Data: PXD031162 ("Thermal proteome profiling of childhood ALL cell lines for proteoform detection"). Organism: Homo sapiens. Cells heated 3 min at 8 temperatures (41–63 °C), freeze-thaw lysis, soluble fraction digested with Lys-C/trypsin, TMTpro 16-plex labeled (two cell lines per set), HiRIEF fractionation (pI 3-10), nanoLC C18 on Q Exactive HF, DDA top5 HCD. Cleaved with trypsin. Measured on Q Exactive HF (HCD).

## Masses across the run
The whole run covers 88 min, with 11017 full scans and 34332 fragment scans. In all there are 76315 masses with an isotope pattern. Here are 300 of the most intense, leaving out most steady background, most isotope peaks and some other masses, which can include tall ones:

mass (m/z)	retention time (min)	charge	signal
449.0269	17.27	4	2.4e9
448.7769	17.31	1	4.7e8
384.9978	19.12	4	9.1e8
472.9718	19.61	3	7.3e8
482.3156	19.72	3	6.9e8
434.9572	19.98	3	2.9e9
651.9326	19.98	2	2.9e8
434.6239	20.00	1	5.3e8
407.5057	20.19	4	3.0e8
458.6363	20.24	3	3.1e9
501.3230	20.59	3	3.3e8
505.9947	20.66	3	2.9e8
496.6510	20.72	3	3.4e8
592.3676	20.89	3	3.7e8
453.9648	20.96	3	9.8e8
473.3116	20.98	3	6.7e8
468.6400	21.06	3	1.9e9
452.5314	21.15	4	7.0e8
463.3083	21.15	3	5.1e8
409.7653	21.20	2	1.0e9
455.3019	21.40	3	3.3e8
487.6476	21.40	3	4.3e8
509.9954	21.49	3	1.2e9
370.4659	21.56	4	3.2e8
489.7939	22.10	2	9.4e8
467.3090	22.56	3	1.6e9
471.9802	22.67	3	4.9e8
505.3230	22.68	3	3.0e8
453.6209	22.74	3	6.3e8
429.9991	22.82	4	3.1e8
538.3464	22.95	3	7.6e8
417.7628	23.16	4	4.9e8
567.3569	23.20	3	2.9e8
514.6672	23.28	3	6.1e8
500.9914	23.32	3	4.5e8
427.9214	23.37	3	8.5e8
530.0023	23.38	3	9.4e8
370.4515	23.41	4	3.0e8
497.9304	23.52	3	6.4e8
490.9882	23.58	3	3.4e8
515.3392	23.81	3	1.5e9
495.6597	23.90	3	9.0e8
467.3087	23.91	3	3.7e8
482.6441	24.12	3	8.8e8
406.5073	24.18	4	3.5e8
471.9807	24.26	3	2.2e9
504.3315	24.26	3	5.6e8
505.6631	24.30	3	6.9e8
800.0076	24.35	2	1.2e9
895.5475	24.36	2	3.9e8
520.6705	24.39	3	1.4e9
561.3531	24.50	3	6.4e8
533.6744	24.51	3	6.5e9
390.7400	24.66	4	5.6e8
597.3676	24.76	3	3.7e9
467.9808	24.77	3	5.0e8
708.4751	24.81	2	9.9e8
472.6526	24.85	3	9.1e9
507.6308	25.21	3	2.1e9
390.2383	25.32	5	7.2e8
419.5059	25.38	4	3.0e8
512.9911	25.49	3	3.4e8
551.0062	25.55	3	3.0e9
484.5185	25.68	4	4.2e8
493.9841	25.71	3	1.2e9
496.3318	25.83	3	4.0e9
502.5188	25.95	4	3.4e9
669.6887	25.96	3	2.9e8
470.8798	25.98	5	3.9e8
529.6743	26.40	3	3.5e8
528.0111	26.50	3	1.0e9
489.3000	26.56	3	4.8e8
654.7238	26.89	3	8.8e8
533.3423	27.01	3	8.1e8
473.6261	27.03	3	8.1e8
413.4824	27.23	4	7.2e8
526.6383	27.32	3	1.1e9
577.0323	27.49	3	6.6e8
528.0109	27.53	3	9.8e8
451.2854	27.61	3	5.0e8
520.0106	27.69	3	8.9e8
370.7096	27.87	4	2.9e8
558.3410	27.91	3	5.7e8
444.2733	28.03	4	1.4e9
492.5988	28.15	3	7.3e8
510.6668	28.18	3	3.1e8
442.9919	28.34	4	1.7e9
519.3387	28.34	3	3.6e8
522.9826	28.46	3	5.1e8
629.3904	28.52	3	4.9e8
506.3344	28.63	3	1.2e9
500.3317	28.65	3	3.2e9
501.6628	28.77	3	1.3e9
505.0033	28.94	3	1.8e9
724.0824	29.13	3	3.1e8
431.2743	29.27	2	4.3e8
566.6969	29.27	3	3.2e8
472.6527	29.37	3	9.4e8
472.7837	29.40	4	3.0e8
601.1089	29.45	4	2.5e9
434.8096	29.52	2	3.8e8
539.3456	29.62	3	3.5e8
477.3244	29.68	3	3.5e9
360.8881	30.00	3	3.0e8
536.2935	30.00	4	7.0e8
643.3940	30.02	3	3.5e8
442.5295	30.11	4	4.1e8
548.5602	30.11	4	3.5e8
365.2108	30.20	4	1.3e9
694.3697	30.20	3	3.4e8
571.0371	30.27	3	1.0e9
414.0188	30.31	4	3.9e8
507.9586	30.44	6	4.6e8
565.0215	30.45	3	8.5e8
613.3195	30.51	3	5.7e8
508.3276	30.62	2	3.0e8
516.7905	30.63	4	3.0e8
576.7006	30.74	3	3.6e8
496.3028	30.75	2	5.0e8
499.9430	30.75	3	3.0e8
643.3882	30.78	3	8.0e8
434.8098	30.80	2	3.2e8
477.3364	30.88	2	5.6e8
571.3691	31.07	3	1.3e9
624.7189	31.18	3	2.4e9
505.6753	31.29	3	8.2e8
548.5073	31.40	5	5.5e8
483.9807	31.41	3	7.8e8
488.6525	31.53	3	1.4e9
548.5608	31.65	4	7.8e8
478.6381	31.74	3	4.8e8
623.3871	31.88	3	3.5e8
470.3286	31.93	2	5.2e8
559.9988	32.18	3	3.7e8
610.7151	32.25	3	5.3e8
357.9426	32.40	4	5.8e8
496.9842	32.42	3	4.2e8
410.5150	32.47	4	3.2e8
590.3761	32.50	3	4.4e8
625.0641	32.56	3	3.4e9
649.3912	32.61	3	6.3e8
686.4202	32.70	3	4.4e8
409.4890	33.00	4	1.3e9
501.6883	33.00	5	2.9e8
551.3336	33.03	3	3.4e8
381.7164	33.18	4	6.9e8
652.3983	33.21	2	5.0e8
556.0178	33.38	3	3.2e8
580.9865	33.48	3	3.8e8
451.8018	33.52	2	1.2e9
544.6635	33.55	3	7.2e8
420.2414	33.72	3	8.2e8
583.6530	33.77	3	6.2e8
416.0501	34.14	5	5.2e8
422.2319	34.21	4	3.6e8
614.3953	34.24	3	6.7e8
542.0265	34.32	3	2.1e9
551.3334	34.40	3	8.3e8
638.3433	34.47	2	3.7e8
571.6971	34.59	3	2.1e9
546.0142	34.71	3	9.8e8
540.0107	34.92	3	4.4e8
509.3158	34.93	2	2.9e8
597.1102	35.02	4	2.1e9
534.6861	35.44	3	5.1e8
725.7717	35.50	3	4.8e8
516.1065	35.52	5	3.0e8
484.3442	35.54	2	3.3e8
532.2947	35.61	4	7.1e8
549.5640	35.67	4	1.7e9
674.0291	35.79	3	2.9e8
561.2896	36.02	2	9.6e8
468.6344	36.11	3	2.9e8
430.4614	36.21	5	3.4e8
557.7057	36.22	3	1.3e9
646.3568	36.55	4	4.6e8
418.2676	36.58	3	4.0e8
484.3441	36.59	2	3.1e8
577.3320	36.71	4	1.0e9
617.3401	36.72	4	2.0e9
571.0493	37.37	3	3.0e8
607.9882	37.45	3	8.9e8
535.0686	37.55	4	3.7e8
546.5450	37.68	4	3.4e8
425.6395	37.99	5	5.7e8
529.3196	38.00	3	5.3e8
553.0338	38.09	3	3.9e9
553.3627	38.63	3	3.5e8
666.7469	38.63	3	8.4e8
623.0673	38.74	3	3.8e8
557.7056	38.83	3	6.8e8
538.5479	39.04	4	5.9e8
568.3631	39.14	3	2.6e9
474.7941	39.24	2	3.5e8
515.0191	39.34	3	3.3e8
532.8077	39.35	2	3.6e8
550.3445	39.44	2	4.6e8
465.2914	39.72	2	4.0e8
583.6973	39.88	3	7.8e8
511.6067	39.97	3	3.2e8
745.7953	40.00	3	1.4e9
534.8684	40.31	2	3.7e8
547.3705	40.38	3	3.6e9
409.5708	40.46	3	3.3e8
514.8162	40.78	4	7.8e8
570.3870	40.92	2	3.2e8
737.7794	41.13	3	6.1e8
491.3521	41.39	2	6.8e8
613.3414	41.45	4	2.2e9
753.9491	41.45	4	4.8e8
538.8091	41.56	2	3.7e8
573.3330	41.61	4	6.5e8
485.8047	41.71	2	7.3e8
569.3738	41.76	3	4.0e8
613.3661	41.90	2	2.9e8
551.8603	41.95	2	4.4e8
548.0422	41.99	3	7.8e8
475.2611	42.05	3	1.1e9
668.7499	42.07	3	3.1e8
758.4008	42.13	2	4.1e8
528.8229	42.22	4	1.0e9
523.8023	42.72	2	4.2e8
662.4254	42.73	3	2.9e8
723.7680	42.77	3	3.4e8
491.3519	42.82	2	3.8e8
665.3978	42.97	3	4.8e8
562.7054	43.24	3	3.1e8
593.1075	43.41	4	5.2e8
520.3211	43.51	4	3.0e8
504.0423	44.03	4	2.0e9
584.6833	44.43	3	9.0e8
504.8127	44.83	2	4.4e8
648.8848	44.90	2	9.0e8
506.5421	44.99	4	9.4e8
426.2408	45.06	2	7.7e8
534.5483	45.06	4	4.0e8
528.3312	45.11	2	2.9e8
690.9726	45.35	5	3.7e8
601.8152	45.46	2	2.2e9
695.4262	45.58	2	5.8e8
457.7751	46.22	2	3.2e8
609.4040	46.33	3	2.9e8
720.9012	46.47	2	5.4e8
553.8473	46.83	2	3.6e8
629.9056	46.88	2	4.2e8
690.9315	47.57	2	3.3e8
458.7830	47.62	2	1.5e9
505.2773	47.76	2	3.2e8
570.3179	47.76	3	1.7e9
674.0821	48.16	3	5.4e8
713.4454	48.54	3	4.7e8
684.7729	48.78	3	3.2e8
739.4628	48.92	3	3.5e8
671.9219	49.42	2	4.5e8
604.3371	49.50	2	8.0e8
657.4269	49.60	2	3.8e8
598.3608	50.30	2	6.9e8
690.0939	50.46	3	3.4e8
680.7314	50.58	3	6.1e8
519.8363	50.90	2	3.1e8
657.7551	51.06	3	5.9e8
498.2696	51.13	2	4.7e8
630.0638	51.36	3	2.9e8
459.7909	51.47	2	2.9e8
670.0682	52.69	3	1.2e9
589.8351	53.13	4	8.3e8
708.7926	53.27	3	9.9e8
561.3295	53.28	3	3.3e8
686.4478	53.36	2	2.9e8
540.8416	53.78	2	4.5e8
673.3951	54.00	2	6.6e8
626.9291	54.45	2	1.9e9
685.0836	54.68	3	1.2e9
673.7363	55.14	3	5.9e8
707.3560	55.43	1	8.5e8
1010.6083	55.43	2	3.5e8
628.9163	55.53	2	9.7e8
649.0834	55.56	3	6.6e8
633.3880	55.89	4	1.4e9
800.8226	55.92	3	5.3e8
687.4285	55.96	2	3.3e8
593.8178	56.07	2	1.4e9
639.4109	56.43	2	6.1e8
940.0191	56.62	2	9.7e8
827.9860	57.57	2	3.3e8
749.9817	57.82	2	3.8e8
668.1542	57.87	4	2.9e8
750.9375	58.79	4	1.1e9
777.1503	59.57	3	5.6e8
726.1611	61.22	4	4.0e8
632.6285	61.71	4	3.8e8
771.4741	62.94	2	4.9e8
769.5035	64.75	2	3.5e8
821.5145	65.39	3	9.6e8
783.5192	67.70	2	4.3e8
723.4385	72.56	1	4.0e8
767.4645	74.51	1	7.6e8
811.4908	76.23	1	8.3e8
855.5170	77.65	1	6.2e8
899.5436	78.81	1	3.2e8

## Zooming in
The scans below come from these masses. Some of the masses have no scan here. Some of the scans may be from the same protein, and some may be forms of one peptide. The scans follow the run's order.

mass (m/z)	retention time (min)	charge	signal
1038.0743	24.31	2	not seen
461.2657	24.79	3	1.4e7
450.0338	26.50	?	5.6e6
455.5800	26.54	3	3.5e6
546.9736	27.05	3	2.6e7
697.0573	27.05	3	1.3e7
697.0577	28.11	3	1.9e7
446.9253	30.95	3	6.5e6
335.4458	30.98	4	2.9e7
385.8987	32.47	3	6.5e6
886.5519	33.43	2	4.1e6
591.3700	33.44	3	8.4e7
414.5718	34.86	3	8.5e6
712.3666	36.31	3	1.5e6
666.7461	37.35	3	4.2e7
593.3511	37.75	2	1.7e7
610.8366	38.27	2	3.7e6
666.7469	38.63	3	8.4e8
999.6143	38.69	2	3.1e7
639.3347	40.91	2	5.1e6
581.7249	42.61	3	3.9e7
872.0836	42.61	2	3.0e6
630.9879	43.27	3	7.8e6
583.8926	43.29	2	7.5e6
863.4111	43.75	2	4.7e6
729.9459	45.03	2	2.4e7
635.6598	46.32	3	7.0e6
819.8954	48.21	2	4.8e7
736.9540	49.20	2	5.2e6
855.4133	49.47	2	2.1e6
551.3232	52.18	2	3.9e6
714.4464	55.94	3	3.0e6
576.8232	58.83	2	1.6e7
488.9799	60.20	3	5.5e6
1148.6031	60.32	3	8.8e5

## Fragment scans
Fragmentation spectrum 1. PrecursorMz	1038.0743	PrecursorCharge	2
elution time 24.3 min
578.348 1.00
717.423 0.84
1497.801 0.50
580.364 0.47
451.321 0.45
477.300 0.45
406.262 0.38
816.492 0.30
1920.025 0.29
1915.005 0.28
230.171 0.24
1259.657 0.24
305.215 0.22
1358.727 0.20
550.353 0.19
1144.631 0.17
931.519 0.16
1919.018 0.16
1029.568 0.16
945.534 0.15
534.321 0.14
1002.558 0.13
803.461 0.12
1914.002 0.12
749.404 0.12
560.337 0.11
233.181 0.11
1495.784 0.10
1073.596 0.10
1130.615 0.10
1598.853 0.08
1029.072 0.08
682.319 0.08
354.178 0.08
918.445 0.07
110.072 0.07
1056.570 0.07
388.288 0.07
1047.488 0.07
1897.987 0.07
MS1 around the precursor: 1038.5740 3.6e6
Ions assigned: 451.321 [y1], 580.364 [y2], 717.423 [y3], 816.492 [y4], 945.534 [y5], 1073.596 [y6], 1144.631 [y7], 1497.801 [y10], 749.404 [y10^2], 1598.853 [y11], 406.262 [b1], 477.300 [b2], 578.348 [b3], 803.461 [b5], 931.519 [b6], 1002.558 [b7], 1130.615 [b8], 1259.657 [b9], 1358.727 [b10], 1495.784 [b11], 1056.570 [y6-NH3], 560.337 [b3-H2O], 550.353 [a3], 1029.072 [parent-H2O^2], 1029.568 [parent-NH3^2], 354.178 [PQQ internal], 682.319 [PQQAQE internal], 110.072 [imm. H], 305.215 [cleaved tag]
Candidate: (+304.21)-TATPQQAQEVHEK(+304.21)
Probability: 0.99

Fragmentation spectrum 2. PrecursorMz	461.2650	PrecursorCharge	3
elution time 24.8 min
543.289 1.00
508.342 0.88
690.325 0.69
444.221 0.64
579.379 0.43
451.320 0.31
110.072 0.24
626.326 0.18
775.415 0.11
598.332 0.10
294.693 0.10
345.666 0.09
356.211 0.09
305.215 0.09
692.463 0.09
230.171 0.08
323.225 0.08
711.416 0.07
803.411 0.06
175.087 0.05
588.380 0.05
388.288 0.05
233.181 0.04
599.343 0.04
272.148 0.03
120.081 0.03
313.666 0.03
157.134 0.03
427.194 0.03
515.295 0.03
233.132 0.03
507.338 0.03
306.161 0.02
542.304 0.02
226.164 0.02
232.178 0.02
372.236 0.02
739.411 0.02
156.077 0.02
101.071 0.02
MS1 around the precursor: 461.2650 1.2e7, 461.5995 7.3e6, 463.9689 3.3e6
Ions assigned: 451.320 [y1], 226.164 [y1^2], 508.342 [y2], 579.379 [y3], 692.463 [y4], 444.221 [b4], 543.289 [b5], 272.148 [b5^2], 690.325 [b6], 345.666 [b6^2], 803.411 [b7], 427.194 [b4-NH3], 626.326 [b6-CH4SO], 739.411 [b7-CH4SO], 515.295 [a5], 775.415 [a7], 305.215 [cleaved tag]
Candidate: RATDVM(+15.99)IAGK(+304.21)
Probability: 0.99

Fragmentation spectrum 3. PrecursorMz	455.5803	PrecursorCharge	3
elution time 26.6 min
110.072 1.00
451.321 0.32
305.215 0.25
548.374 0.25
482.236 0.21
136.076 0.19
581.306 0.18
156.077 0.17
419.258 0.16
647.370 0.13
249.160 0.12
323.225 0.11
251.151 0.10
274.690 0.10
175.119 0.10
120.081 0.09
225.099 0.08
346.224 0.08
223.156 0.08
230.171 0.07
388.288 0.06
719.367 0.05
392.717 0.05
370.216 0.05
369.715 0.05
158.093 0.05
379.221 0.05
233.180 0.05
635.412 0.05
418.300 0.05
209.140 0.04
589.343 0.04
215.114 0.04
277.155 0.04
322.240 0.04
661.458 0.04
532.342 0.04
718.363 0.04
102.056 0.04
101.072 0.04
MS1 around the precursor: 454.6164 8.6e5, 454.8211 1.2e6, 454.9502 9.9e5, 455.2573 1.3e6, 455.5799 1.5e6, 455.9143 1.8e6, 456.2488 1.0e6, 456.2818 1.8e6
Ions assigned: 175.119 [y1], 482.236 [y4], 581.306 [y5], 718.363 [y6], 419.258 [b1], 532.342 [b2], 647.370 [b3], 392.717 [b4^2], 158.093 [y1-NH3], 215.114 [y2-NH3], 110.072 [imm. H], 136.076 [imm. Y], 305.215 [cleaved tag]
Candidate: (+304.21)-NLN(+0.98)HVSYGR
Probability: 0.99

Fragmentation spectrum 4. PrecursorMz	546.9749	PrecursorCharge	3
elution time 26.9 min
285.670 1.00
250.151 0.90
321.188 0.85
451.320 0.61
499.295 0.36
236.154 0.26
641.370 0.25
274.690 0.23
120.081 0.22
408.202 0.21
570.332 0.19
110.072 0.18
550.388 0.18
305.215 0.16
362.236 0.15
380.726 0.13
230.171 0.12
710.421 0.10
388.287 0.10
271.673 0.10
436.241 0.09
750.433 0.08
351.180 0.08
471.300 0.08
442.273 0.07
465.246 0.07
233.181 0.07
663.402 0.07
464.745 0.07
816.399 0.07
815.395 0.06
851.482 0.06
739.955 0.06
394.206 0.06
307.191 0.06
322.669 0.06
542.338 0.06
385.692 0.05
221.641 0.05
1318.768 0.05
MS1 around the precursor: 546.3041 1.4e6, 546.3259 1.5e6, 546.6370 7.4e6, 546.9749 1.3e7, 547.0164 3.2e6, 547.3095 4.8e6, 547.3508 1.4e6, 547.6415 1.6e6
Ions assigned: 451.320 [y1], 274.690 [y2^2], 663.402 [y3], 750.433 [y4], 851.482 [y5], 362.236 [b1], 499.295 [b2], 250.151 [b2^2], 570.332 [b3], 285.670 [b3^2], 641.370 [b4], 321.188 [b4^2], 436.241 [b6-H2O^2], 471.300 [a2], 542.338 [a3], 110.072 [imm. H], 120.081 [imm. F], 305.215 [cleaved tag]
Candidate: (+304.21)-GHAAFTSDPK(+304.21)
Probability: 0.99

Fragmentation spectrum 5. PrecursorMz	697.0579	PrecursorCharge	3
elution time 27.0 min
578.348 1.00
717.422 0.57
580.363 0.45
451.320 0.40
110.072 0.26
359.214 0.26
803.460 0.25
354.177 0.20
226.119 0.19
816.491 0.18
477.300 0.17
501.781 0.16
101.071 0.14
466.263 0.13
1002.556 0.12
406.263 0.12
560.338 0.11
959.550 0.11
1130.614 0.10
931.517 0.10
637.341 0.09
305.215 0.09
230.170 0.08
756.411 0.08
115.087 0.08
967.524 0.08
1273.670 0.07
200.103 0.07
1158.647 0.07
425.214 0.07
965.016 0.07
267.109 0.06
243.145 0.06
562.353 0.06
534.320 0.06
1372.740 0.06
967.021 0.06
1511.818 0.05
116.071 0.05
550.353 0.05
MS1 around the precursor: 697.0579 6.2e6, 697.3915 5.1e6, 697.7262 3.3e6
Compared with scan 1, this peptide measures about 14.02 Da heavier. Shared peaks include that scan's b5, b6, b7, b8, y1, y2, y3 and y4. Moved by the same mass: that scan's b9 to 1273.670, b10 to 1372.740, y5 to 959.550, y7 to 1158.647, y10 to 1511.818.
Ions assigned: 451.320 [y1], 580.363 [y2], 717.422 [y3], 359.214 [y3^2], 816.491 [y4], 959.550 [y5], 1158.647 [y7], 1511.818 [y10], 756.411 [y10^2], 406.263 [b1], 477.300 [b2], 578.348 [b3], 803.460 [b5], 931.517 [b6], 1002.556 [b7], 1130.614 [b8], 1273.670 [b9], 1372.740 [b10], 562.353 [y2-H2O], 560.338 [b3-H2O], 550.353 [a3], 200.103 [QA internal], 226.119 [PQ internal], 267.109 [HE internal], 354.177 [PQQ internal], 425.214 [PQQA internal], 101.071 [imm. Q], 110.072 [imm. H], 305.215 [cleaved tag]
Candidate: (+304.21)-TATPQQAQE(+14.02)VHEK(+304.21)
Probability: 0.90

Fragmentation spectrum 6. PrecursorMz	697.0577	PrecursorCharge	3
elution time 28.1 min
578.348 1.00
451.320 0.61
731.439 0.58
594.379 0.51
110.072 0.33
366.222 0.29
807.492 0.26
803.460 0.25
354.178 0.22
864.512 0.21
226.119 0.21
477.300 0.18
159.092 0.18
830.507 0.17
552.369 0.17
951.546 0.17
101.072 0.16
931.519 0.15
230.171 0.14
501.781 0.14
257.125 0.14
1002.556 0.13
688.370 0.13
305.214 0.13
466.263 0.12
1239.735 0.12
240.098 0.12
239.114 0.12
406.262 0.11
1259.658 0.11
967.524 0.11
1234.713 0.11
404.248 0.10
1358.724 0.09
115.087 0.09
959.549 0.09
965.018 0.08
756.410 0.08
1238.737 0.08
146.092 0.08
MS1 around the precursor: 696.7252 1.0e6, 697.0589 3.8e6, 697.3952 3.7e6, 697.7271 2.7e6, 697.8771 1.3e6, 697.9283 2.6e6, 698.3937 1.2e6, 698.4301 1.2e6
Same precursor as scan 5. A modification may sit on another residue here, which would move the fragments between the two sites. Shared peaks include that scan's b2, b3, b5, b6, b7, y1, y5 and y10^2.
Ions assigned: 451.320 [y1], 594.379 [y2], 731.439 [y3], 366.222 [y3^2], 830.507 [y4], 959.549 [y5], 756.410 [y10^2], 406.262 [b1], 477.300 [b2], 578.348 [b3], 803.460 [b5], 931.519 [b6], 1002.556 [b7], 1259.658 [b9], 1358.724 [b10], 226.119 [PQ internal], 257.125 [QQ internal], 354.178 [PQQ internal], 101.072 [imm. Q], 110.072 [imm. H], 305.214 [cleaved tag]
Candidate: (+304.21)-TATPQQAQEVHE(+14.02)K(+304.21)
Probability: 0.90

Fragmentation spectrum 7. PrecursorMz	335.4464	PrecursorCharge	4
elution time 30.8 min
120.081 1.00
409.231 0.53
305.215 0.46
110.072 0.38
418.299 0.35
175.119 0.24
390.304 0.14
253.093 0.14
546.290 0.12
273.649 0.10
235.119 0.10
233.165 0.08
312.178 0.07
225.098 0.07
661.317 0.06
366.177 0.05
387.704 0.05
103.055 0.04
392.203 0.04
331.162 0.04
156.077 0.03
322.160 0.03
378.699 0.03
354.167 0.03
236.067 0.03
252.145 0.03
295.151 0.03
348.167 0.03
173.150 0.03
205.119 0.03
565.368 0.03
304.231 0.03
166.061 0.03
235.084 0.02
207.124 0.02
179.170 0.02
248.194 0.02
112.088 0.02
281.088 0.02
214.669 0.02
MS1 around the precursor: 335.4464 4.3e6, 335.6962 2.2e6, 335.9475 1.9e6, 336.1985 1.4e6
Ions assigned: 175.119 [y1], 312.178 [y2], 409.231 [y3], 205.119 [y3^2], 546.290 [y4], 273.649 [y4^2], 661.317 [y5], 331.162 [y5^2], 387.704 [y6^2], 418.299 [b1], 565.368 [b2], 295.151 [y2-NH3], 392.203 [y3-NH3], 322.160 [y5-H2O^2], 378.699 [y6-H2O^2], 390.304 [a1], 207.124 [HP-CO internal], 225.098 [DH-CO internal], 235.119 [HP internal], 253.093 [DH internal], 366.177 [LDH internal], 110.072 [imm. H], 112.088 [imm. R-NH3], 120.081 [imm. F], 305.215 [cleaved tag]
Candidate: (+304.21)-LFLDHPHR
Probability: 0.99

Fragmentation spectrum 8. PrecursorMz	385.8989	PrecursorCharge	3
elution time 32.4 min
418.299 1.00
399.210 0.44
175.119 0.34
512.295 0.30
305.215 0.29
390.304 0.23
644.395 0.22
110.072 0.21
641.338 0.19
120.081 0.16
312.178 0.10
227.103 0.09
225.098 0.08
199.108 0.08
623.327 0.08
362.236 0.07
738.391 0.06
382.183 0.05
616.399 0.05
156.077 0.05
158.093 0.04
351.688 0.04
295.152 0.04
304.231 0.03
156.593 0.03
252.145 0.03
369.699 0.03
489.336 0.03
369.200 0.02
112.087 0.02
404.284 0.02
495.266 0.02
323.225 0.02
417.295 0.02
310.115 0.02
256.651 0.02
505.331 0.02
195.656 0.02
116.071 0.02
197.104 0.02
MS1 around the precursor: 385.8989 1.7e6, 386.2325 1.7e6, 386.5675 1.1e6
Ions assigned: 175.119 [y1], 312.178 [y2], 156.593 [y2^2], 399.210 [y3], 512.295 [y4], 256.651 [y4^2], 641.338 [y5], 738.391 [y6], 369.699 [y6^2], 418.299 [b1], 644.395 [b3], 158.093 [y1-NH3], 295.152 [y2-NH3], 382.183 [y3-NH3], 495.266 [y4-NH3], 623.327 [y5-H2O], 390.304 [a1], 616.399 [a3], 197.104 [SH-CO internal], 199.108 [PE-CO internal], 225.098 [SH internal], 227.103 [PE internal], 110.072 [imm. H], 112.087 [imm. R-NH3], 305.215 [cleaved tag]
Candidate: (+304.21)-LPEISHR
Probability: 0.99

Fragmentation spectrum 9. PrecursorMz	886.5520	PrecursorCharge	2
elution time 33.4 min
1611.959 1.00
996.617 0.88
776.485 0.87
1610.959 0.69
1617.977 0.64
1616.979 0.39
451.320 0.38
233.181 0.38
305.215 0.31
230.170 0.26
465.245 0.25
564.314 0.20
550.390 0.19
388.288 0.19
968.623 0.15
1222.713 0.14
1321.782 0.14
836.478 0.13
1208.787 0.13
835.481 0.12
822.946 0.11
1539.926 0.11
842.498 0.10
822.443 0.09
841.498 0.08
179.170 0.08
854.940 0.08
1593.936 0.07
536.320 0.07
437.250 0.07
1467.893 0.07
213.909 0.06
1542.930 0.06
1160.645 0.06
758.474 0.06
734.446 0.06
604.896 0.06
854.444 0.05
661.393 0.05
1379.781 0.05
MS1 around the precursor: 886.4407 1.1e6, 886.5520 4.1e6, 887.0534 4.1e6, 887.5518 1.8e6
Ions assigned: 451.320 [y1], 550.390 [y2], 776.485 [y4], 1208.787 [y5], 604.896 [y5^2], 465.245 [b1], 564.314 [b2], 996.617 [b3], 1222.713 [b5], 1321.782 [b6], 661.393 [b6^2], 758.474 [y4-H2O], 437.250 [a1], 536.320 [a2], 968.623 [a3], 305.215 [cleaved tag]
Candidate: (+304.21)-C(+57.02)VK(+304.21)PEVK(+304.21)
Probability: 0.98

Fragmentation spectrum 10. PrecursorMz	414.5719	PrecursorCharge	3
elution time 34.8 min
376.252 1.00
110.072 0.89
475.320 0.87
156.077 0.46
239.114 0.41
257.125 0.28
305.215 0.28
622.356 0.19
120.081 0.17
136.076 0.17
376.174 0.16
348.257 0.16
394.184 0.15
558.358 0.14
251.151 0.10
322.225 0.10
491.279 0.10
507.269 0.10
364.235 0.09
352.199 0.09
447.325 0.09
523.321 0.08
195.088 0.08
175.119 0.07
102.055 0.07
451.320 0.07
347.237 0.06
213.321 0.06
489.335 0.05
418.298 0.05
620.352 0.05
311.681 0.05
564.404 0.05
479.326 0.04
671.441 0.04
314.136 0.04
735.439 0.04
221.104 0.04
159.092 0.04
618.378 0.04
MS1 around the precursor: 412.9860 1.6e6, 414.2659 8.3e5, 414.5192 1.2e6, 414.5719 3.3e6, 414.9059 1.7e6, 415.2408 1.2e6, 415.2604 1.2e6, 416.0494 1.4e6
Ions assigned: 156.077 [y1], 257.125 [y2], 394.184 [y3], 507.269 [y4], 620.352 [y5], 376.252 [b1], 475.320 [b2], 622.356 [b3], 735.439 [b4], 239.114 [y2-H2O], 376.174 [y3-H2O], 558.358 [b3-CH4SO], 671.441 [b4-CH4SO], 348.257 [a1], 447.325 [a2], 251.151 [LH internal], 352.199 [LHT internal], 364.235 [LLH internal], 110.072 [imm. H], 305.215 [cleaved tag]
Candidate: (+304.21)-AVM(+15.99)LLHTH
Probability: 0.99

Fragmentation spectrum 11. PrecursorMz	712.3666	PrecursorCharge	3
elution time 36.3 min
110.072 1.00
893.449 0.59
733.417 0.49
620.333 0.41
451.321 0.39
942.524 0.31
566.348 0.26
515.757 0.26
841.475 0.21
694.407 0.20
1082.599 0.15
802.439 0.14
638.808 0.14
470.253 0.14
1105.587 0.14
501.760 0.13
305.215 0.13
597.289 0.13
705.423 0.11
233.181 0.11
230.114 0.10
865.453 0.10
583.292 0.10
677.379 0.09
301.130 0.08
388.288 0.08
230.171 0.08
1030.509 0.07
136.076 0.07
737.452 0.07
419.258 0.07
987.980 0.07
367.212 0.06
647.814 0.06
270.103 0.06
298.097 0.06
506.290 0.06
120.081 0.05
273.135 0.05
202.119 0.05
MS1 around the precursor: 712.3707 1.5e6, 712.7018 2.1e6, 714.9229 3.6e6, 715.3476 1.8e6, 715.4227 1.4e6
Ions assigned: 451.321 [y1], 566.348 [y2], 694.407 [y3], 841.475 [y4], 942.524 [y5], 1105.587 [y6], 419.258 [b1], 506.290 [b2], 620.333 [b3], 733.417 [b4], 893.449 [b5], 1030.509 [b6], 515.757 [b6^2], 597.289 [b7^2], 647.814 [b8^2], 677.379 [y3-NH3], 638.808 [b8-H2O^2], 705.423 [a4], 865.453 [a5], 270.103 [C(+57.02)H-CO internal], 273.135 [HY-CO internal], 298.097 [C(+57.02)H internal], 301.130 [HY internal], 110.072 [imm. H], 120.081 [imm. F], 136.076 [imm. Y], 305.215 [cleaved tag]
Candidate: (+304.21)-NSNIC(+57.02)HYTFQDK(+304.21)
Probability: 0.99

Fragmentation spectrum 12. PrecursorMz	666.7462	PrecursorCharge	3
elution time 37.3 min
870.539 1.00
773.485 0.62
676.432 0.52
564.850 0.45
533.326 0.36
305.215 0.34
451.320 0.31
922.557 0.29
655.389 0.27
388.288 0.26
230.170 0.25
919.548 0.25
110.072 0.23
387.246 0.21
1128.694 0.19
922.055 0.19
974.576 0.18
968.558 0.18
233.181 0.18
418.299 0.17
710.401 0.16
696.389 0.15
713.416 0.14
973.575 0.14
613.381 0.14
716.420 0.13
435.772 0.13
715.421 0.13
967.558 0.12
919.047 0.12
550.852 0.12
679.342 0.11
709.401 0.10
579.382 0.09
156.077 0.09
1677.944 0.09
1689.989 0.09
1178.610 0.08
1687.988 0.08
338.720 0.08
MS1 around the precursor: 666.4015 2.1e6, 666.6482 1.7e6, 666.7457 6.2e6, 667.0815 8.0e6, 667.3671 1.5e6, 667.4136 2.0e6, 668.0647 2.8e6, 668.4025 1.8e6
Ions assigned: 451.320 [y1], 579.382 [y2], 676.432 [y3], 338.720 [y3^2], 773.485 [y4], 387.246 [y4^2], 870.539 [y5], 435.772 [y5^2], 418.299 [b1], 533.326 [b2], 696.389 [b3], 1128.694 [b4], 564.850 [b4^2], 613.381 [b5^2], 305.215 [cleaved tag]
Candidate: (+304.21)-LN(+0.98)YK(+304.21)PPPQK(+304.21)
Probability: 0.99

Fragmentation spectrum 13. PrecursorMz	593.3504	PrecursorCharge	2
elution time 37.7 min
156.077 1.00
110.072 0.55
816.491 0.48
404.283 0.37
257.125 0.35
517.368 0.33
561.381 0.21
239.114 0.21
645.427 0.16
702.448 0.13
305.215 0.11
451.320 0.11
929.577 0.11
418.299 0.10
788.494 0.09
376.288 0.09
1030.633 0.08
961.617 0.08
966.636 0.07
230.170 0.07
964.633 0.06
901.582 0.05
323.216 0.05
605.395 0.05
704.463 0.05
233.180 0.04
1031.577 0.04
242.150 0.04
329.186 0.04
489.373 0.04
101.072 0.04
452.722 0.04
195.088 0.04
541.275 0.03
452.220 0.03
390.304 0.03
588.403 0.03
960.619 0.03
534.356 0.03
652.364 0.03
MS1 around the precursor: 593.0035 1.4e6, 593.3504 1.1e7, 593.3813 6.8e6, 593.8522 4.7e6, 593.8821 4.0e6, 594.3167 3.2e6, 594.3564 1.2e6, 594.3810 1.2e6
Ions assigned: 156.077 [y1], 257.125 [y2], 541.275 [y5], 404.283 [b1], 517.368 [b2], 645.427 [b3], 702.448 [b4], 816.491 [b5], 929.577 [b6], 1030.633 [b7], 239.114 [y2-H2O], 376.288 [a1], 489.373 [a2], 788.494 [a5], 901.582 [a6], 242.150 [LQ internal], 329.186 [NIT internal], 101.072 [imm. Q], 110.072 [imm. H], 305.215 [cleaved tag]
Candidate: (+304.21)-VLQGNITH
Probability: 0.99

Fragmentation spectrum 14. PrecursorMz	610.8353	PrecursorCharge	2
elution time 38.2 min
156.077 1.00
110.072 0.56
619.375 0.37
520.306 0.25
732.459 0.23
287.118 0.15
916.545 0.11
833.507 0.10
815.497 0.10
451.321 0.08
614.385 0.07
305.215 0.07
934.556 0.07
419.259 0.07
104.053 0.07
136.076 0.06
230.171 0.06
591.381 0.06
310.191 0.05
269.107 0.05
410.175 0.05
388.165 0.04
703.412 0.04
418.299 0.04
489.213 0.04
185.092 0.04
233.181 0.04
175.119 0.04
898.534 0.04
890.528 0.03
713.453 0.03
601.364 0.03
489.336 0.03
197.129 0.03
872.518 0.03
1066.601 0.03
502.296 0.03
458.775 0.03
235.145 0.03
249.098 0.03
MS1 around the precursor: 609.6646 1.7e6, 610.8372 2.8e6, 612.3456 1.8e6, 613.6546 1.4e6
Ions assigned: 156.077 [y1], 287.118 [y2], 388.165 [y3], 489.213 [y4], 419.259 [b1], 520.306 [b2], 619.375 [b3], 732.459 [b4], 833.507 [b5], 934.556 [b6], 269.107 [y2-H2O], 502.296 [b2-H2O], 601.364 [b3-H2O], 815.497 [b5-H2O], 916.545 [b6-H2O], 591.381 [a3], 104.053 [imm. M], 110.072 [imm. H], 305.215 [cleaved tag]
Candidate: (+304.21)-NTVLTTMH
Probability: 0.99

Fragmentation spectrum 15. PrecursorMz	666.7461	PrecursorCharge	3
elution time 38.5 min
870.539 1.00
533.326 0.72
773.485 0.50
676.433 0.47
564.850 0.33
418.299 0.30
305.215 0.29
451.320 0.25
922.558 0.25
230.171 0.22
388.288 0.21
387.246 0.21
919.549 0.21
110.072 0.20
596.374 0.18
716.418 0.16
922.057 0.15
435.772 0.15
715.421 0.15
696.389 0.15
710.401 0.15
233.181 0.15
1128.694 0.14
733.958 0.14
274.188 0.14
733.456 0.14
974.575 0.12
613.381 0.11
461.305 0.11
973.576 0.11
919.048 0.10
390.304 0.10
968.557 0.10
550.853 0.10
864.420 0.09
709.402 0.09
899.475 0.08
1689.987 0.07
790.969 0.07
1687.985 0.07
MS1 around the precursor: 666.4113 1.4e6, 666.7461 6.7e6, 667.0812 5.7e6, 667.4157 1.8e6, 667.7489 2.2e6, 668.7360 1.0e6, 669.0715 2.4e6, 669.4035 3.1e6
The same precursor as scan 12. Shared peaks include scan 12's b4^2, b5^2, y1, y3, y4, y4^2, y5 and y5^2.
Ions assigned: 451.320 [y1], 676.433 [y3], 773.485 [y4], 387.246 [y4^2], 870.539 [y5], 435.772 [y5^2], 733.456 [y7^2], 790.969 [y8^2], 418.299 [b1], 533.326 [b2], 696.389 [b3], 1128.694 [b4], 564.850 [b4^2], 613.381 [b5^2], 390.304 [a1], 596.374 [YK(+304.21) internal], 305.215 [cleaved tag], 733.958 [y7^2 M+1]
Candidate: (+304.21)-LN(+0.98)YK(+304.21)PPPQK(+304.21)
Probability: 0.99

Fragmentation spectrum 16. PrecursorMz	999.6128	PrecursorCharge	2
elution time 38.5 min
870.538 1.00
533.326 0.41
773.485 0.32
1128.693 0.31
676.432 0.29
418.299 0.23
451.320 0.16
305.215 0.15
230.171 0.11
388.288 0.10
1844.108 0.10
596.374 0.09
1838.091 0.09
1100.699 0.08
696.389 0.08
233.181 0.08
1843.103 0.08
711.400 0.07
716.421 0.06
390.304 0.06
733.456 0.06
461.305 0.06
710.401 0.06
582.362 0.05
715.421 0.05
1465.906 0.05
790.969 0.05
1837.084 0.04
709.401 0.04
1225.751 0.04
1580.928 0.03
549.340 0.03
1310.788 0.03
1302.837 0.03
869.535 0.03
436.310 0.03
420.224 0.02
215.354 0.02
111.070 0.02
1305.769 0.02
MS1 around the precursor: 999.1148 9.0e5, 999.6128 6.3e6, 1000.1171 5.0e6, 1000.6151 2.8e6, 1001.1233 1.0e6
Same neutral mass as scan 15, at another charge and at about the same time. The peaks in common include that scan's b3, b4, y1, y3, y4, y5, y7^2 and y8^2.
Ions assigned: 451.320 [y1], 676.432 [y3], 773.485 [y4], 870.538 [y5], 1302.837 [y6], 1465.906 [y7], 733.456 [y7^2], 1580.928 [y8], 790.969 [y8^2], 418.299 [b1], 533.326 [b2], 696.389 [b3], 1128.693 [b4], 1225.751 [b5], 1305.769 [b6-NH3], 390.304 [a1], 1100.699 [a4], 420.224 [PPPQ internal], 596.374 [YK(+304.21) internal], 711.400 [N(+0.98)YK(+304.21) internal], 305.215 [cleaved tag]
Candidate: (+304.21)-LN(+0.98)YK(+304.21)PPPQK(+304.21)
Probability: 0.99

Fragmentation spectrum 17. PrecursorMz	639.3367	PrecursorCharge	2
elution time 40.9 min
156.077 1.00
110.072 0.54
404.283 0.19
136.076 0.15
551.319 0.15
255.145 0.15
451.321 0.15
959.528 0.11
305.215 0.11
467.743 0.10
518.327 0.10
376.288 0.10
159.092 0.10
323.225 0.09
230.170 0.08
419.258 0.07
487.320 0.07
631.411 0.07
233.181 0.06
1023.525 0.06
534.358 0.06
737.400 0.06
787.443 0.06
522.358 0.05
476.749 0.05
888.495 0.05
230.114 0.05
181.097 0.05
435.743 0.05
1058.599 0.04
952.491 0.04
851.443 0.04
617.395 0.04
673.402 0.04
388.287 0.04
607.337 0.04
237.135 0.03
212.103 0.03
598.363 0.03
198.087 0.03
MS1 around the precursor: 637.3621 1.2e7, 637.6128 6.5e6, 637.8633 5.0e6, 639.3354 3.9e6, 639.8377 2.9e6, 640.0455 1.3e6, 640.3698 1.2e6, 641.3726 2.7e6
Ions assigned: 156.077 [y1], 255.145 [y2], 404.283 [b1], 551.319 [b2], 737.400 [b3], 851.443 [b4], 952.491 [b5], 1023.525 [b6], 237.135 [y2-H2O], 487.320 [b2-CH4SO], 673.402 [b3-CH4SO], 787.443 [b4-CH4SO], 888.495 [b5-CH4SO], 959.528 [b6-CH4SO], 1058.599 [b7-CH4SO], 376.288 [a1], 607.337 [parent-CH4SO^2], 110.072 [imm. H], 159.092 [imm. W], 305.215 [cleaved tag]
Candidate: (+304.21)-VM(+15.99)WNTAVH
Probability: 0.99

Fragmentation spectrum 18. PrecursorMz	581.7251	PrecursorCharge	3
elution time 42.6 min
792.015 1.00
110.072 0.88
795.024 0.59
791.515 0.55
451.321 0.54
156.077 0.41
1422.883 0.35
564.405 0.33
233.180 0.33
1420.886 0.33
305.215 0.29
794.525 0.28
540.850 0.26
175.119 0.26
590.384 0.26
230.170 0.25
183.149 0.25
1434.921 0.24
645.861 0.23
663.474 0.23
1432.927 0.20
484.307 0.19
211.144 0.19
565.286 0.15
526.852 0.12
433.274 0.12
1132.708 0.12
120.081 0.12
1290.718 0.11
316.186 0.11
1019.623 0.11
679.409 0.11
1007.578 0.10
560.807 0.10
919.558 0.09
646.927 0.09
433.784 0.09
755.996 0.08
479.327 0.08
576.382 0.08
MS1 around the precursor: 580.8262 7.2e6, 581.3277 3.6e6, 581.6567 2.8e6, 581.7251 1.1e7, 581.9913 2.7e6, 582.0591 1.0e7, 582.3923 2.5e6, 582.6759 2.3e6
Ions assigned: 451.321 [y1], 564.405 [y2], 663.474 [y3], 433.784 [b2^2], 484.307 [b3^2], 540.850 [b4^2], 590.384 [b5^2], 646.927 [b6^2], 305.215 [cleaved tag]
Candidate: (+304.21)-K(+304.21)ETIVLK(+304.21)
Probability: 0.85
Also possible: (+304.21)-K(+304.21)ETLVLK(+304.21) 0.15

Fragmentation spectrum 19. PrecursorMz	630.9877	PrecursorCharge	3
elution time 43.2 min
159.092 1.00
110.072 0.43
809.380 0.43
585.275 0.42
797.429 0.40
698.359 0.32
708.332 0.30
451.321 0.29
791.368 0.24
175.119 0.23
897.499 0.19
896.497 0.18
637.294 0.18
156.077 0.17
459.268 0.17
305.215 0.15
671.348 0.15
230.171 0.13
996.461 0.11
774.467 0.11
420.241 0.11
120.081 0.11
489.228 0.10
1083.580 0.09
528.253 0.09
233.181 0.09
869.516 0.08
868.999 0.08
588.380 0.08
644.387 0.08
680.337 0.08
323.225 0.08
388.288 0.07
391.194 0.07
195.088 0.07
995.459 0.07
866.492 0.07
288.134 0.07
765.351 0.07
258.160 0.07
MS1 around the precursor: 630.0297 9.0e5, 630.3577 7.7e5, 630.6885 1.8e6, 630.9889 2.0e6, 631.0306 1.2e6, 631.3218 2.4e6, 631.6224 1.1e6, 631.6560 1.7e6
Ions assigned: 175.119 [y1], 391.194 [y3], 528.253 [y4], 585.275 [y5], 698.359 [y6], 797.429 [y7], 896.497 [y8], 420.241 [b1], 637.294 [b3], 708.332 [b4], 809.380 [b5], 995.459 [b6], 791.368 [b5-H2O], 680.337 [a4], 195.088 [GH internal], 288.134 [TW internal], 110.072 [imm. H], 159.092 [imm. W], 305.215 [cleaved tag], 897.499 [y8 M+1]
Candidate: (+304.21)-DC(+57.02)GATWVVLGHSER
Probability: 0.99

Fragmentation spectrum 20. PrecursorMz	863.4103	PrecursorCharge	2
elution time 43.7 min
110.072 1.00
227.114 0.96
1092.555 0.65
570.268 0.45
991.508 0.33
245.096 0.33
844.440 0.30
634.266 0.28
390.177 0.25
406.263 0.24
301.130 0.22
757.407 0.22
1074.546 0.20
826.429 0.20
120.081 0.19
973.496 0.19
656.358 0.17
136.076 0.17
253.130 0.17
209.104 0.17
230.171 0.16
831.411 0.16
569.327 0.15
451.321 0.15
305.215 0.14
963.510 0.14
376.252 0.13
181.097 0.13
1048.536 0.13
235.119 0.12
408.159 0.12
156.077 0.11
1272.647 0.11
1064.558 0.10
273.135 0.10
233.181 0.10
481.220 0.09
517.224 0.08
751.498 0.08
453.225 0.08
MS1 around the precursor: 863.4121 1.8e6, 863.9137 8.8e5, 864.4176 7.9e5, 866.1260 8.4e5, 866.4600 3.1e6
Ions assigned: 227.114 [y2], 390.177 [y3], 634.266 [y5], 406.263 [b1], 569.327 [b2], 656.358 [b3], 757.407 [b4], 844.440 [b5], 991.508 [b6], 1092.555 [b7], 209.104 [y2-H2O], 570.268 [y5-CH4SO], 826.429 [b5-H2O], 973.496 [b6-H2O], 1074.546 [b7-H2O], 1272.647 [b9-CH4SO], 963.510 [a6], 1064.558 [a7], 831.411 [parent-CH4SO^2], 245.096 [PM(+15.99) internal], 273.135 [YH-CO internal], 301.130 [YH internal], 408.159 [PM(+15.99)Y internal], 110.072 [imm. H], 120.081 [imm. F], 136.076 [imm. Y], 305.215 [cleaved tag]
Candidate: (+304.21)-TYSTSFTPM(+15.99)YHA
Probability: 0.98

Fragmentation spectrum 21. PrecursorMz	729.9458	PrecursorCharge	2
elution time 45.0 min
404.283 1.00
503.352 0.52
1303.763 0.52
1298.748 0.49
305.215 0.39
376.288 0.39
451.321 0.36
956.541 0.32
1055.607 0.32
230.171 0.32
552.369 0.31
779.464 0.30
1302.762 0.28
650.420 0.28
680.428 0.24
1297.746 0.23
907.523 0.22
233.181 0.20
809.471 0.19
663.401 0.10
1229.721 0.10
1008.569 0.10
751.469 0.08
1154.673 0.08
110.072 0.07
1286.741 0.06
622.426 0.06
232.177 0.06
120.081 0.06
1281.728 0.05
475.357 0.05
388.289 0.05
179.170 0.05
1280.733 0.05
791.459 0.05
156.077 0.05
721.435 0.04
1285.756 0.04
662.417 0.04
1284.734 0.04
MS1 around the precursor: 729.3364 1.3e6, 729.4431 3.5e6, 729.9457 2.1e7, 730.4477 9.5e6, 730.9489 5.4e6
Ions assigned: 451.321 [y1], 552.369 [y2], 680.428 [y3], 809.471 [y4], 956.541 [y5], 1055.607 [y6], 404.283 [b1], 503.352 [b2], 650.420 [b3], 779.464 [b4], 907.523 [b5], 1008.569 [b6], 662.417 [y3-H2O], 663.401 [y3-NH3], 791.459 [y4-H2O], 376.288 [a1], 475.357 [a2], 622.426 [a3], 751.469 [a4], 721.435 [parent-NH3^2], 120.081 [imm. F], 305.215 [cleaved tag]
Candidate: (+304.21)-VVFEQTK(+304.21)
Probability: 0.99

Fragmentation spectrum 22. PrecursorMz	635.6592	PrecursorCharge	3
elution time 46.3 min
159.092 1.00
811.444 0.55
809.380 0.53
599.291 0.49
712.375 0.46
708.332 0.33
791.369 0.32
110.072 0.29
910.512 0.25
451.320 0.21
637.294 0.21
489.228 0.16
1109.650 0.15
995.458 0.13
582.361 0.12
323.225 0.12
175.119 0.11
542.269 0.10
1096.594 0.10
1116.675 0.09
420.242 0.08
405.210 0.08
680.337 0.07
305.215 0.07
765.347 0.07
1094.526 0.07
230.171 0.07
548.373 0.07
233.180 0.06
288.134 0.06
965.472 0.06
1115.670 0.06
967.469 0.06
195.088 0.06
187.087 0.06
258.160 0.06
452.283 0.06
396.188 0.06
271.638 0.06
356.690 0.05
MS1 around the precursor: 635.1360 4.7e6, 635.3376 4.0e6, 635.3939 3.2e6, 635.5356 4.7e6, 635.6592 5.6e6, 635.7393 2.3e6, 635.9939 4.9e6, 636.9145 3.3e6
Compared with scan 19, this peptide measures about 14.01 Da heavier. Recurring here: that scan's b1, b3, b4, b5, b6 and y1. Shifted by that mass: that scan's y3 to 405.210, y4 to 542.269, y5 to 599.291, y6 to 712.375, y7 to 811.444.
Ions assigned: 175.119 [y1], 405.210 [y3], 542.269 [y4], 271.638 [y4^2], 599.291 [y5], 712.375 [y6], 356.690 [y6^2], 811.444 [y7], 910.512 [y8], 1096.594 [y9], 420.242 [b1], 637.294 [b3], 708.332 [b4], 809.380 [b5], 995.458 [b6], 1094.526 [b7], 791.369 [b5-H2O], 680.337 [a4], 967.469 [a6], 195.088 [GH internal], 288.134 [TW internal], 110.072 [imm. H], 159.092 [imm. W], 305.215 [cleaved tag]
Candidate: (+304.21)-DC(+57.02)GATWVVLGHSE(+14.02)R
Probability: 0.90

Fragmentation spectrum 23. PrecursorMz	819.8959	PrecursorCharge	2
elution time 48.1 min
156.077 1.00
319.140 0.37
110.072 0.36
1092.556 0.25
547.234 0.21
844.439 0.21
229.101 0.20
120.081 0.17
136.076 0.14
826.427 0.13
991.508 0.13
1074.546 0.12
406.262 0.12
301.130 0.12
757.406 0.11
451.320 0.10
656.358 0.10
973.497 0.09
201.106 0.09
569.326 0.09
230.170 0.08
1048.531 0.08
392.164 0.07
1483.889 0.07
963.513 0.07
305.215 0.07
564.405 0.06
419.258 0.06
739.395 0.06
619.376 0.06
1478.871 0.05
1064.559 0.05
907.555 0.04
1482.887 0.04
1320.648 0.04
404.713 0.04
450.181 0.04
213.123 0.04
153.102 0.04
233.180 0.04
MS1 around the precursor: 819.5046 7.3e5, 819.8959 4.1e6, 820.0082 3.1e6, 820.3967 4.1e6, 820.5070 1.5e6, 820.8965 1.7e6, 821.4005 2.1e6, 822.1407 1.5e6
Compared with scan 20, the neutral mass is about 87.03 Da lighter. The peaks in common include that scan's b1, b2, b3, b4, b5, b6 and b7. Moved by the same mass: that scan's y5 to 547.234 (y4 here).
Ions assigned: 156.077 [y1], 319.140 [y2], 450.181 [y3], 547.234 [y4], 406.262 [b1], 569.326 [b2], 656.358 [b3], 757.406 [b4], 844.439 [b5], 991.508 [b6], 1092.556 [b7], 1320.648 [b9], 301.130 [y2-H2O], 739.395 [b4-H2O], 826.427 [b5-H2O], 973.497 [b6-H2O], 1074.546 [b7-H2O], 963.513 [a6], 1064.559 [a7], 201.106 [PM-CO internal], 229.101 [PM internal], 392.164 [PMY internal], 110.072 [imm. H], 120.081 [imm. F], 136.076 [imm. Y], 305.215 [cleaved tag]
Candidate: (+304.21)-TYSTSFTPMYH
Probability: 0.99

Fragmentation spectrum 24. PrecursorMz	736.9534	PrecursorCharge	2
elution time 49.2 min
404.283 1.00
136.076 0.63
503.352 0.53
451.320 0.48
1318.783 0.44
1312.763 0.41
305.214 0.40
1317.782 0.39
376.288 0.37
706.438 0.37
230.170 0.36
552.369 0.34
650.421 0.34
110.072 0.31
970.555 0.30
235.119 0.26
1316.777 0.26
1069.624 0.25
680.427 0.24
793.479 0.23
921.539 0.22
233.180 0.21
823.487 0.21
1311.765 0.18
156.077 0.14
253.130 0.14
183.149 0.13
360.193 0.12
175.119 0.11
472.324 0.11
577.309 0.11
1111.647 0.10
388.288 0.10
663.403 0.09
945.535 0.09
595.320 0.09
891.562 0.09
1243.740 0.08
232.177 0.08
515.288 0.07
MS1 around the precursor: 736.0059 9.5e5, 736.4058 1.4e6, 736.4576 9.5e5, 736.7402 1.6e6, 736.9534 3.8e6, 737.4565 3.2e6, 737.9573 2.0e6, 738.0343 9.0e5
Compared with scan 21, this peptide measures about 14.02 Da heavier. Shared peaks include scan 21's b1, b2, b3, y1, y2 and y3. Moved by the same mass: that scan's b4 to 793.479, b5 to 921.539, y4 to 823.487, y5 to 970.555, y6 to 1069.624.
Ions assigned: 451.320 [y1], 552.369 [y2], 680.427 [y3], 823.487 [y4], 970.555 [y5], 1069.624 [y6], 404.283 [b1], 503.352 [b2], 650.421 [b3], 793.479 [b4], 921.539 [b5], 663.403 [y3-NH3], 376.288 [a1], 305.214 [cleaved tag]
Candidate: (+304.21)-VVFE(+14.02)QTK(+304.21)
Probability: 0.90

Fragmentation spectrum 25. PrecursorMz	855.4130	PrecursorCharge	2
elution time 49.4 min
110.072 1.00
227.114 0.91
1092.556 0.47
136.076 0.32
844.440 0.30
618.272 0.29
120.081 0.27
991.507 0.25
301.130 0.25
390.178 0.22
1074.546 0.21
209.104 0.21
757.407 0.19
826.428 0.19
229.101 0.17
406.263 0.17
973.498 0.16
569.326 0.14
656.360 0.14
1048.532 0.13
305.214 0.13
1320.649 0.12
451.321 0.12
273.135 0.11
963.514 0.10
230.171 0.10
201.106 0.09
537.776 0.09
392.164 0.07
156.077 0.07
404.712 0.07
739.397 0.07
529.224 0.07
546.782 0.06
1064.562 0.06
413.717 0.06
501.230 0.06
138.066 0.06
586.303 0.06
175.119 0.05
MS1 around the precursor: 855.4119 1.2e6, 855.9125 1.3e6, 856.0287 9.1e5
Relative to scan 20, this peptide measures about 15.99 Da lighter. The peaks in common include scan 20's b2, b3, b4, b5, b6, b7, y2 and y3. Shifted by that mass: that scan's y5 to 618.272.
Ions assigned: 227.114 [y2], 390.178 [y3], 618.272 [y5], 406.263 [b1], 569.326 [b2], 656.360 [b3], 757.407 [b4], 844.440 [b5], 991.507 [b6], 1092.556 [b7], 1320.649 [b9], 209.104 [y2-H2O], 739.397 [b4-H2O], 826.428 [b5-H2O], 973.498 [b6-H2O], 1074.546 [b7-H2O], 963.514 [a6], 1064.562 [a7], 201.106 [PM-CO internal], 229.101 [PM internal], 273.135 [YH-CO internal], 301.130 [YH internal], 392.164 [PMY internal], 529.224 [PMYH internal], 110.072 [imm. H], 120.081 [imm. F], 136.076 [imm. Y], 305.214 [cleaved tag]
Candidate: (+304.21)-TYSTSFTPMYHA
Probability: 0.99

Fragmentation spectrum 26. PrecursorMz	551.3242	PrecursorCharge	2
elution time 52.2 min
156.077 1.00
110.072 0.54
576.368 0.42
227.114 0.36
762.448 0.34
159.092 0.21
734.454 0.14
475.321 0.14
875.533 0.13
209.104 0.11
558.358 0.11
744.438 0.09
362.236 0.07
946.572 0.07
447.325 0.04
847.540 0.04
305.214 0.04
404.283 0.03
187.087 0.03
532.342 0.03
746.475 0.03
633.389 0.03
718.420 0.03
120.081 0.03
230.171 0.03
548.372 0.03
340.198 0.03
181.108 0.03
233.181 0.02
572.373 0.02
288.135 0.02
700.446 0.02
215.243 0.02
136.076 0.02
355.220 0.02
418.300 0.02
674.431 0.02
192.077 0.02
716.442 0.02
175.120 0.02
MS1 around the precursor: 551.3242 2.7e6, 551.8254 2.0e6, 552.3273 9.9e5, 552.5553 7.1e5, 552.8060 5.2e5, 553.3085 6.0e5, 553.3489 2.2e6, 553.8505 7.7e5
Ions assigned: 156.077 [y1], 227.114 [y2], 340.198 [y3], 362.236 [b1], 475.321 [b2], 576.368 [b3], 762.448 [b4], 875.533 [b5], 946.572 [b6], 209.104 [y2-H2O], 558.358 [b3-H2O], 744.438 [b4-H2O], 447.325 [a2], 548.372 [a3], 734.454 [a4], 847.540 [a5], 288.135 [TW internal], 110.072 [imm. H], 159.092 [imm. W], 305.214 [cleaved tag]
Candidate: (+304.21)-GLTWIAH
Probability: 0.99

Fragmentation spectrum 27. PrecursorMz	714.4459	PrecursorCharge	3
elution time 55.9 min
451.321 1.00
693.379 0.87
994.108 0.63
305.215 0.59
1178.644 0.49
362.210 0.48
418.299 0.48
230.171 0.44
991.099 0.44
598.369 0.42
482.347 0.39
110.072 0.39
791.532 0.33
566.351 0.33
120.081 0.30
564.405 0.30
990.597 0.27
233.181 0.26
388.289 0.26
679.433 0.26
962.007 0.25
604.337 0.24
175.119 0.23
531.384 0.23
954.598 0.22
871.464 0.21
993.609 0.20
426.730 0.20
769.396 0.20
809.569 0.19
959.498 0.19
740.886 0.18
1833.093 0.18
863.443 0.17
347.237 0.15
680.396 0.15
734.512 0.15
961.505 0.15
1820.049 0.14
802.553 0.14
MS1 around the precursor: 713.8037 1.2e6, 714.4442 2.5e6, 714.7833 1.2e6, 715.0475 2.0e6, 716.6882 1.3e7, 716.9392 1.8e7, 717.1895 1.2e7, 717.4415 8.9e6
Ions assigned: 451.321 [y1], 566.351 [y2], 679.433 [y3], 1178.644 [y7], 418.299 [b1], 531.384 [b2], 482.347 [b3^2], 305.215 [cleaved tag]
Candidate: (+304.21)-LLK(+304.21)PE(+14.02)C(+57.02)VLDK(+304.21)
Probability: 0.85

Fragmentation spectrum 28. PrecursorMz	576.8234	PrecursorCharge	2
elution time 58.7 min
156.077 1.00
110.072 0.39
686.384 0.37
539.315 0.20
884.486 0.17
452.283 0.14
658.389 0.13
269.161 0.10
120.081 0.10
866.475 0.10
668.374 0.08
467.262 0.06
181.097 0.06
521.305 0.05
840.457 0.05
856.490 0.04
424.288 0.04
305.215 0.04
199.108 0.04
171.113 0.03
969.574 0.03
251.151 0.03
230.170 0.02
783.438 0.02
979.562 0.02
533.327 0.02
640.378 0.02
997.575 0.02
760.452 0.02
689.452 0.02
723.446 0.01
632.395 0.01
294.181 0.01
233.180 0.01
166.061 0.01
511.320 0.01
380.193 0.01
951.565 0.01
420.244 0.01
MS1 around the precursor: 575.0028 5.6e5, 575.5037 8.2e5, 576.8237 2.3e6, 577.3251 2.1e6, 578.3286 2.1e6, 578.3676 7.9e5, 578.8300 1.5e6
Ions assigned: 156.077 [y1], 269.161 [y2], 467.262 [y4], 452.283 [b1], 539.315 [b2], 686.384 [b3], 783.438 [b4], 884.486 [b5], 997.575 [b6], 251.151 [y2-H2O], 521.305 [b2-H2O], 668.374 [b3-H2O], 866.475 [b5-H2O], 979.562 [b6-H2O], 424.288 [a1], 511.320 [a2], 658.389 [a3], 856.490 [a5], 969.574 [a6], 171.113 [PT-CO internal], 181.097 [PT-H2O internal], 199.108 [PT internal], 110.072 [imm. H], 120.081 [imm. F], 305.215 [cleaved tag]
Candidate: (+304.21)-FSFPTIH
Probability: 0.99

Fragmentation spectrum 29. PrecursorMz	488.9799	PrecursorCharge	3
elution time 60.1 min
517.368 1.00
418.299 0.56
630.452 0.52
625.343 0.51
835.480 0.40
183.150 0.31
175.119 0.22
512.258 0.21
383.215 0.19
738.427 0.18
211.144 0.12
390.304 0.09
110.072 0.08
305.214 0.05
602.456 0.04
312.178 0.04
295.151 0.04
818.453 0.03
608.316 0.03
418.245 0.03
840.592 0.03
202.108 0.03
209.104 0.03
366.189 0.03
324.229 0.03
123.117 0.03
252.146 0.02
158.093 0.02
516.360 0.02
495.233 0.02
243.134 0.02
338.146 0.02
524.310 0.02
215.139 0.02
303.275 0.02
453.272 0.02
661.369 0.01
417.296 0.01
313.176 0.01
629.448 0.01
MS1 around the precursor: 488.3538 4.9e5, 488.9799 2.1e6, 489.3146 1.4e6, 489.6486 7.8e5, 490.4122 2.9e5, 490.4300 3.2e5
Ions assigned: 175.119 [y1], 312.178 [y2], 383.215 [y3], 512.258 [y4], 625.343 [y5], 313.176 [y5^2], 738.427 [y6], 835.480 [y7], 418.245 [y7^2], 418.299 [b1], 517.368 [b2], 630.452 [b3], 840.592 [b5], 158.093 [y1-NH3], 295.151 [y2-NH3], 366.189 [y3-NH3], 495.233 [y4-NH3], 608.316 [y5-NH3], 818.453 [y7-NH3], 390.304 [a1], 602.456 [a3], 183.150 [IP-CO internal], 209.104 [AH internal], 211.144 [IP internal], 215.139 [LE-CO internal], 243.134 [LE internal], 324.229 [IPI internal], 338.146 [EAH internal], 453.272 [PILE internal], 524.310 [PILEA internal], 661.369 [PILEAH internal], 110.072 [imm. H], 305.214 [cleaved tag]
Candidate: (+304.21)-LVIPILEAHR
Probability: 0.99

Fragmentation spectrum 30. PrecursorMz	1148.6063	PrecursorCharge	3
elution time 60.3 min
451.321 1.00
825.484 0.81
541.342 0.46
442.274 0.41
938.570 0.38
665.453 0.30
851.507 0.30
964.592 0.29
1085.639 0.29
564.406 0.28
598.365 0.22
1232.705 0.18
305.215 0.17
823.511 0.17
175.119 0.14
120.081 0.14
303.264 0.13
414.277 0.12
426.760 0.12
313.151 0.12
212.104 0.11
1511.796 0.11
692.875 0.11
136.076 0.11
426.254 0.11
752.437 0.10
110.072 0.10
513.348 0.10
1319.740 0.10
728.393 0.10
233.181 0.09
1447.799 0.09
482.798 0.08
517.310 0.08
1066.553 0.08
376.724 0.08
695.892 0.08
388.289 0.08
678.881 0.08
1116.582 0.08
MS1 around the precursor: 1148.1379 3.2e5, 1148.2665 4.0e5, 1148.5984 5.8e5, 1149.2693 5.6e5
Ions assigned: 451.321 [y1], 564.406 [y2], 665.453 [y3], 825.484 [y4], 938.570 [y5], 1085.639 [y6], 1232.705 [y7], 1447.799 [y9], 442.274 [b1], 541.342 [b2], 598.365 [b3], 752.437 [b5], 376.724 [b5^2], 851.507 [b6], 426.254 [b6^2], 964.592 [b7], 482.798 [b7^2], 1511.796 [b13], 517.310 [b8-H2O^2], 1319.740 [b11-CH4SO], 414.277 [a1], 513.348 [a2], 823.511 [a6], 212.104 [PN internal], 313.151 [PNT internal], 110.072 [imm. H], 120.081 [imm. F], 305.215 [cleaved tag], 426.760 [b6^2 M+1]
Candidate: (+304.21)-HVGPGVLSM(+15.99)ANAGPNTNGSQFFIC(+57.02)TIK(+304.21) with an M+2 precursor
Probability: 0.90

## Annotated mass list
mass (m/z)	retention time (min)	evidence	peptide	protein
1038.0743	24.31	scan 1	(+304.21)-TATPQQAQEVHEK(+304.21)	TPI1
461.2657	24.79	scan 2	RATDVM(+15.99)IAGK(+304.21)	AHCY
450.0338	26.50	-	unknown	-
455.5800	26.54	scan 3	(+304.21)-NLN(+0.98)HVSYGR	GLUD2 (or a close relative)
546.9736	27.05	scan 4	(+304.21)-GHAAFTSDPK(+304.21)	GSR
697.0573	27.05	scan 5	(+304.21)-TATPQQAQE(+14.02)VHEK(+304.21)	TPI1
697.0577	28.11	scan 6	(+304.21)-TATPQQAQEVHE(+14.02)K(+304.21)	TPI1
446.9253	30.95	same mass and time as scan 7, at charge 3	(+304.21)-LFLDHPHR	GCN1
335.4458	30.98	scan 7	(+304.21)-LFLDHPHR	GCN1
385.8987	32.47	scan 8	(+304.21)-LPEISHR	DOCK8
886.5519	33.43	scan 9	(+304.21)-C(+57.02)VK(+304.21)PEVK(+304.21)	DOCK8
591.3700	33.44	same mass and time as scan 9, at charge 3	(+304.21)-C(+57.02)VK(+304.21)PEVK(+304.21)	DOCK8
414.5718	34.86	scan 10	(+304.21)-AVM(+15.99)LLHTH	GCN1
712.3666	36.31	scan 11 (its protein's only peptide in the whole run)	(+304.21)-NSNIC(+57.02)HYTFQDK(+304.21)	TIFA (rests on one peptide)
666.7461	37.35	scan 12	(+304.21)-LN(+0.98)YK(+304.21)PPPQK(+304.21)	ARHGDIB
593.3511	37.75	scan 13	(+304.21)-VLQGNITH	DOCK11
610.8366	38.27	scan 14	(+304.21)-NTVLTTMH	DOCK8
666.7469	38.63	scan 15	(+304.21)-LN(+0.98)YK(+304.21)PPPQK(+304.21)	ARHGDIB
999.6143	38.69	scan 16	(+304.21)-LN(+0.98)YK(+304.21)PPPQK(+304.21)	ARHGDIB
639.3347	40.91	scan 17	(+304.21)-VM(+15.99)WNTAVH	GSR
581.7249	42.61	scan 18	(+304.21)-K(+304.21)ETIVLK(+304.21)	ARHGDIB (or a close relative)
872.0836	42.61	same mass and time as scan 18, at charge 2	(+304.21)-K(+304.21)ETIVLK(+304.21)	ARHGDIB (or a close relative)
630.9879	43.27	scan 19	(+304.21)-DC(+57.02)GATWVVLGHSER	TPI1
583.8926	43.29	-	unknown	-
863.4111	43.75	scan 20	(+304.21)-TYSTSFTPM(+15.99)YHA	GSR
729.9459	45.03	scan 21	(+304.21)-VVFEQTK(+304.21)	TPI1
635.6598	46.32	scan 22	(+304.21)-DC(+57.02)GATWVVLGHSE(+14.02)R	TPI1
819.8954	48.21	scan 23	(+304.21)-TYSTSFTPMYH	GSR
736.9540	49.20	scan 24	(+304.21)-VVFE(+14.02)QTK(+304.21)	TPI1
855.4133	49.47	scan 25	(+304.21)-TYSTSFTPMYHA	GSR
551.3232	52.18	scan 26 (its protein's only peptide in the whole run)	(+304.21)-GLTWIAH	POGZ (rests on one peptide)
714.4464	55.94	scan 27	(+304.21)-LLK(+304.21)PE(+14.02)C(+57.02)VLDK(+304.21)	GCN1
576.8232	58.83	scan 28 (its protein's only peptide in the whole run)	(+304.21)-FSFPTIH	GGPS1 (rests on one peptide)
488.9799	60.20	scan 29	(+304.21)-LVIPILEAHR	DOCK8
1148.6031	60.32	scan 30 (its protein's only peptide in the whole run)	(+304.21)-HVGPGVLSM(+15.99)ANAGPNTNGSQFFIC(+57.02)TIK(+304.21) with an M+2 precursor	PPIF (rests on one peptide)

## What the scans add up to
- Scans 1, 5, 6, 19, 21, 22 and 24: 3 peptides of Triosephosphate isomerase (TPI1, P60174). These scans cover residues 86-99, 143-149 and 176-188 of its 249 residues.
- Scans 4, 17, 20, 23 and 25: 4 peptides of Glutathione reductase, mitochondrial (GSR, P00390). These scans cover residues 112-119, 172-181 and 442-453 of its 522 residues.
- Scans 7, 10 and 27: 3 peptides of Stalled ribosome sensor GCN1 (GCN1, Q92616). These scans cover residues 549-556, 927-936 and 950-957 of its 2671 residues.
- Scans 8, 9, 14 and 29: 4 peptides of Dedicator of cytokinesis protein 8 (DOCK8, Q8NF50). These scans cover residues 1202-1208, 1754-1763, 1822-1828 and 1916-1923 of its 2099 residues.
- Scans 12, 15, 16 and 18: 2 peptides of Rho GDP-dissociation inhibitor 2 (ARHGDIB, P52566). These scans cover residues 22-30 and 96-102 of its 201 residues. 1 of the peptides could also come from a close relative.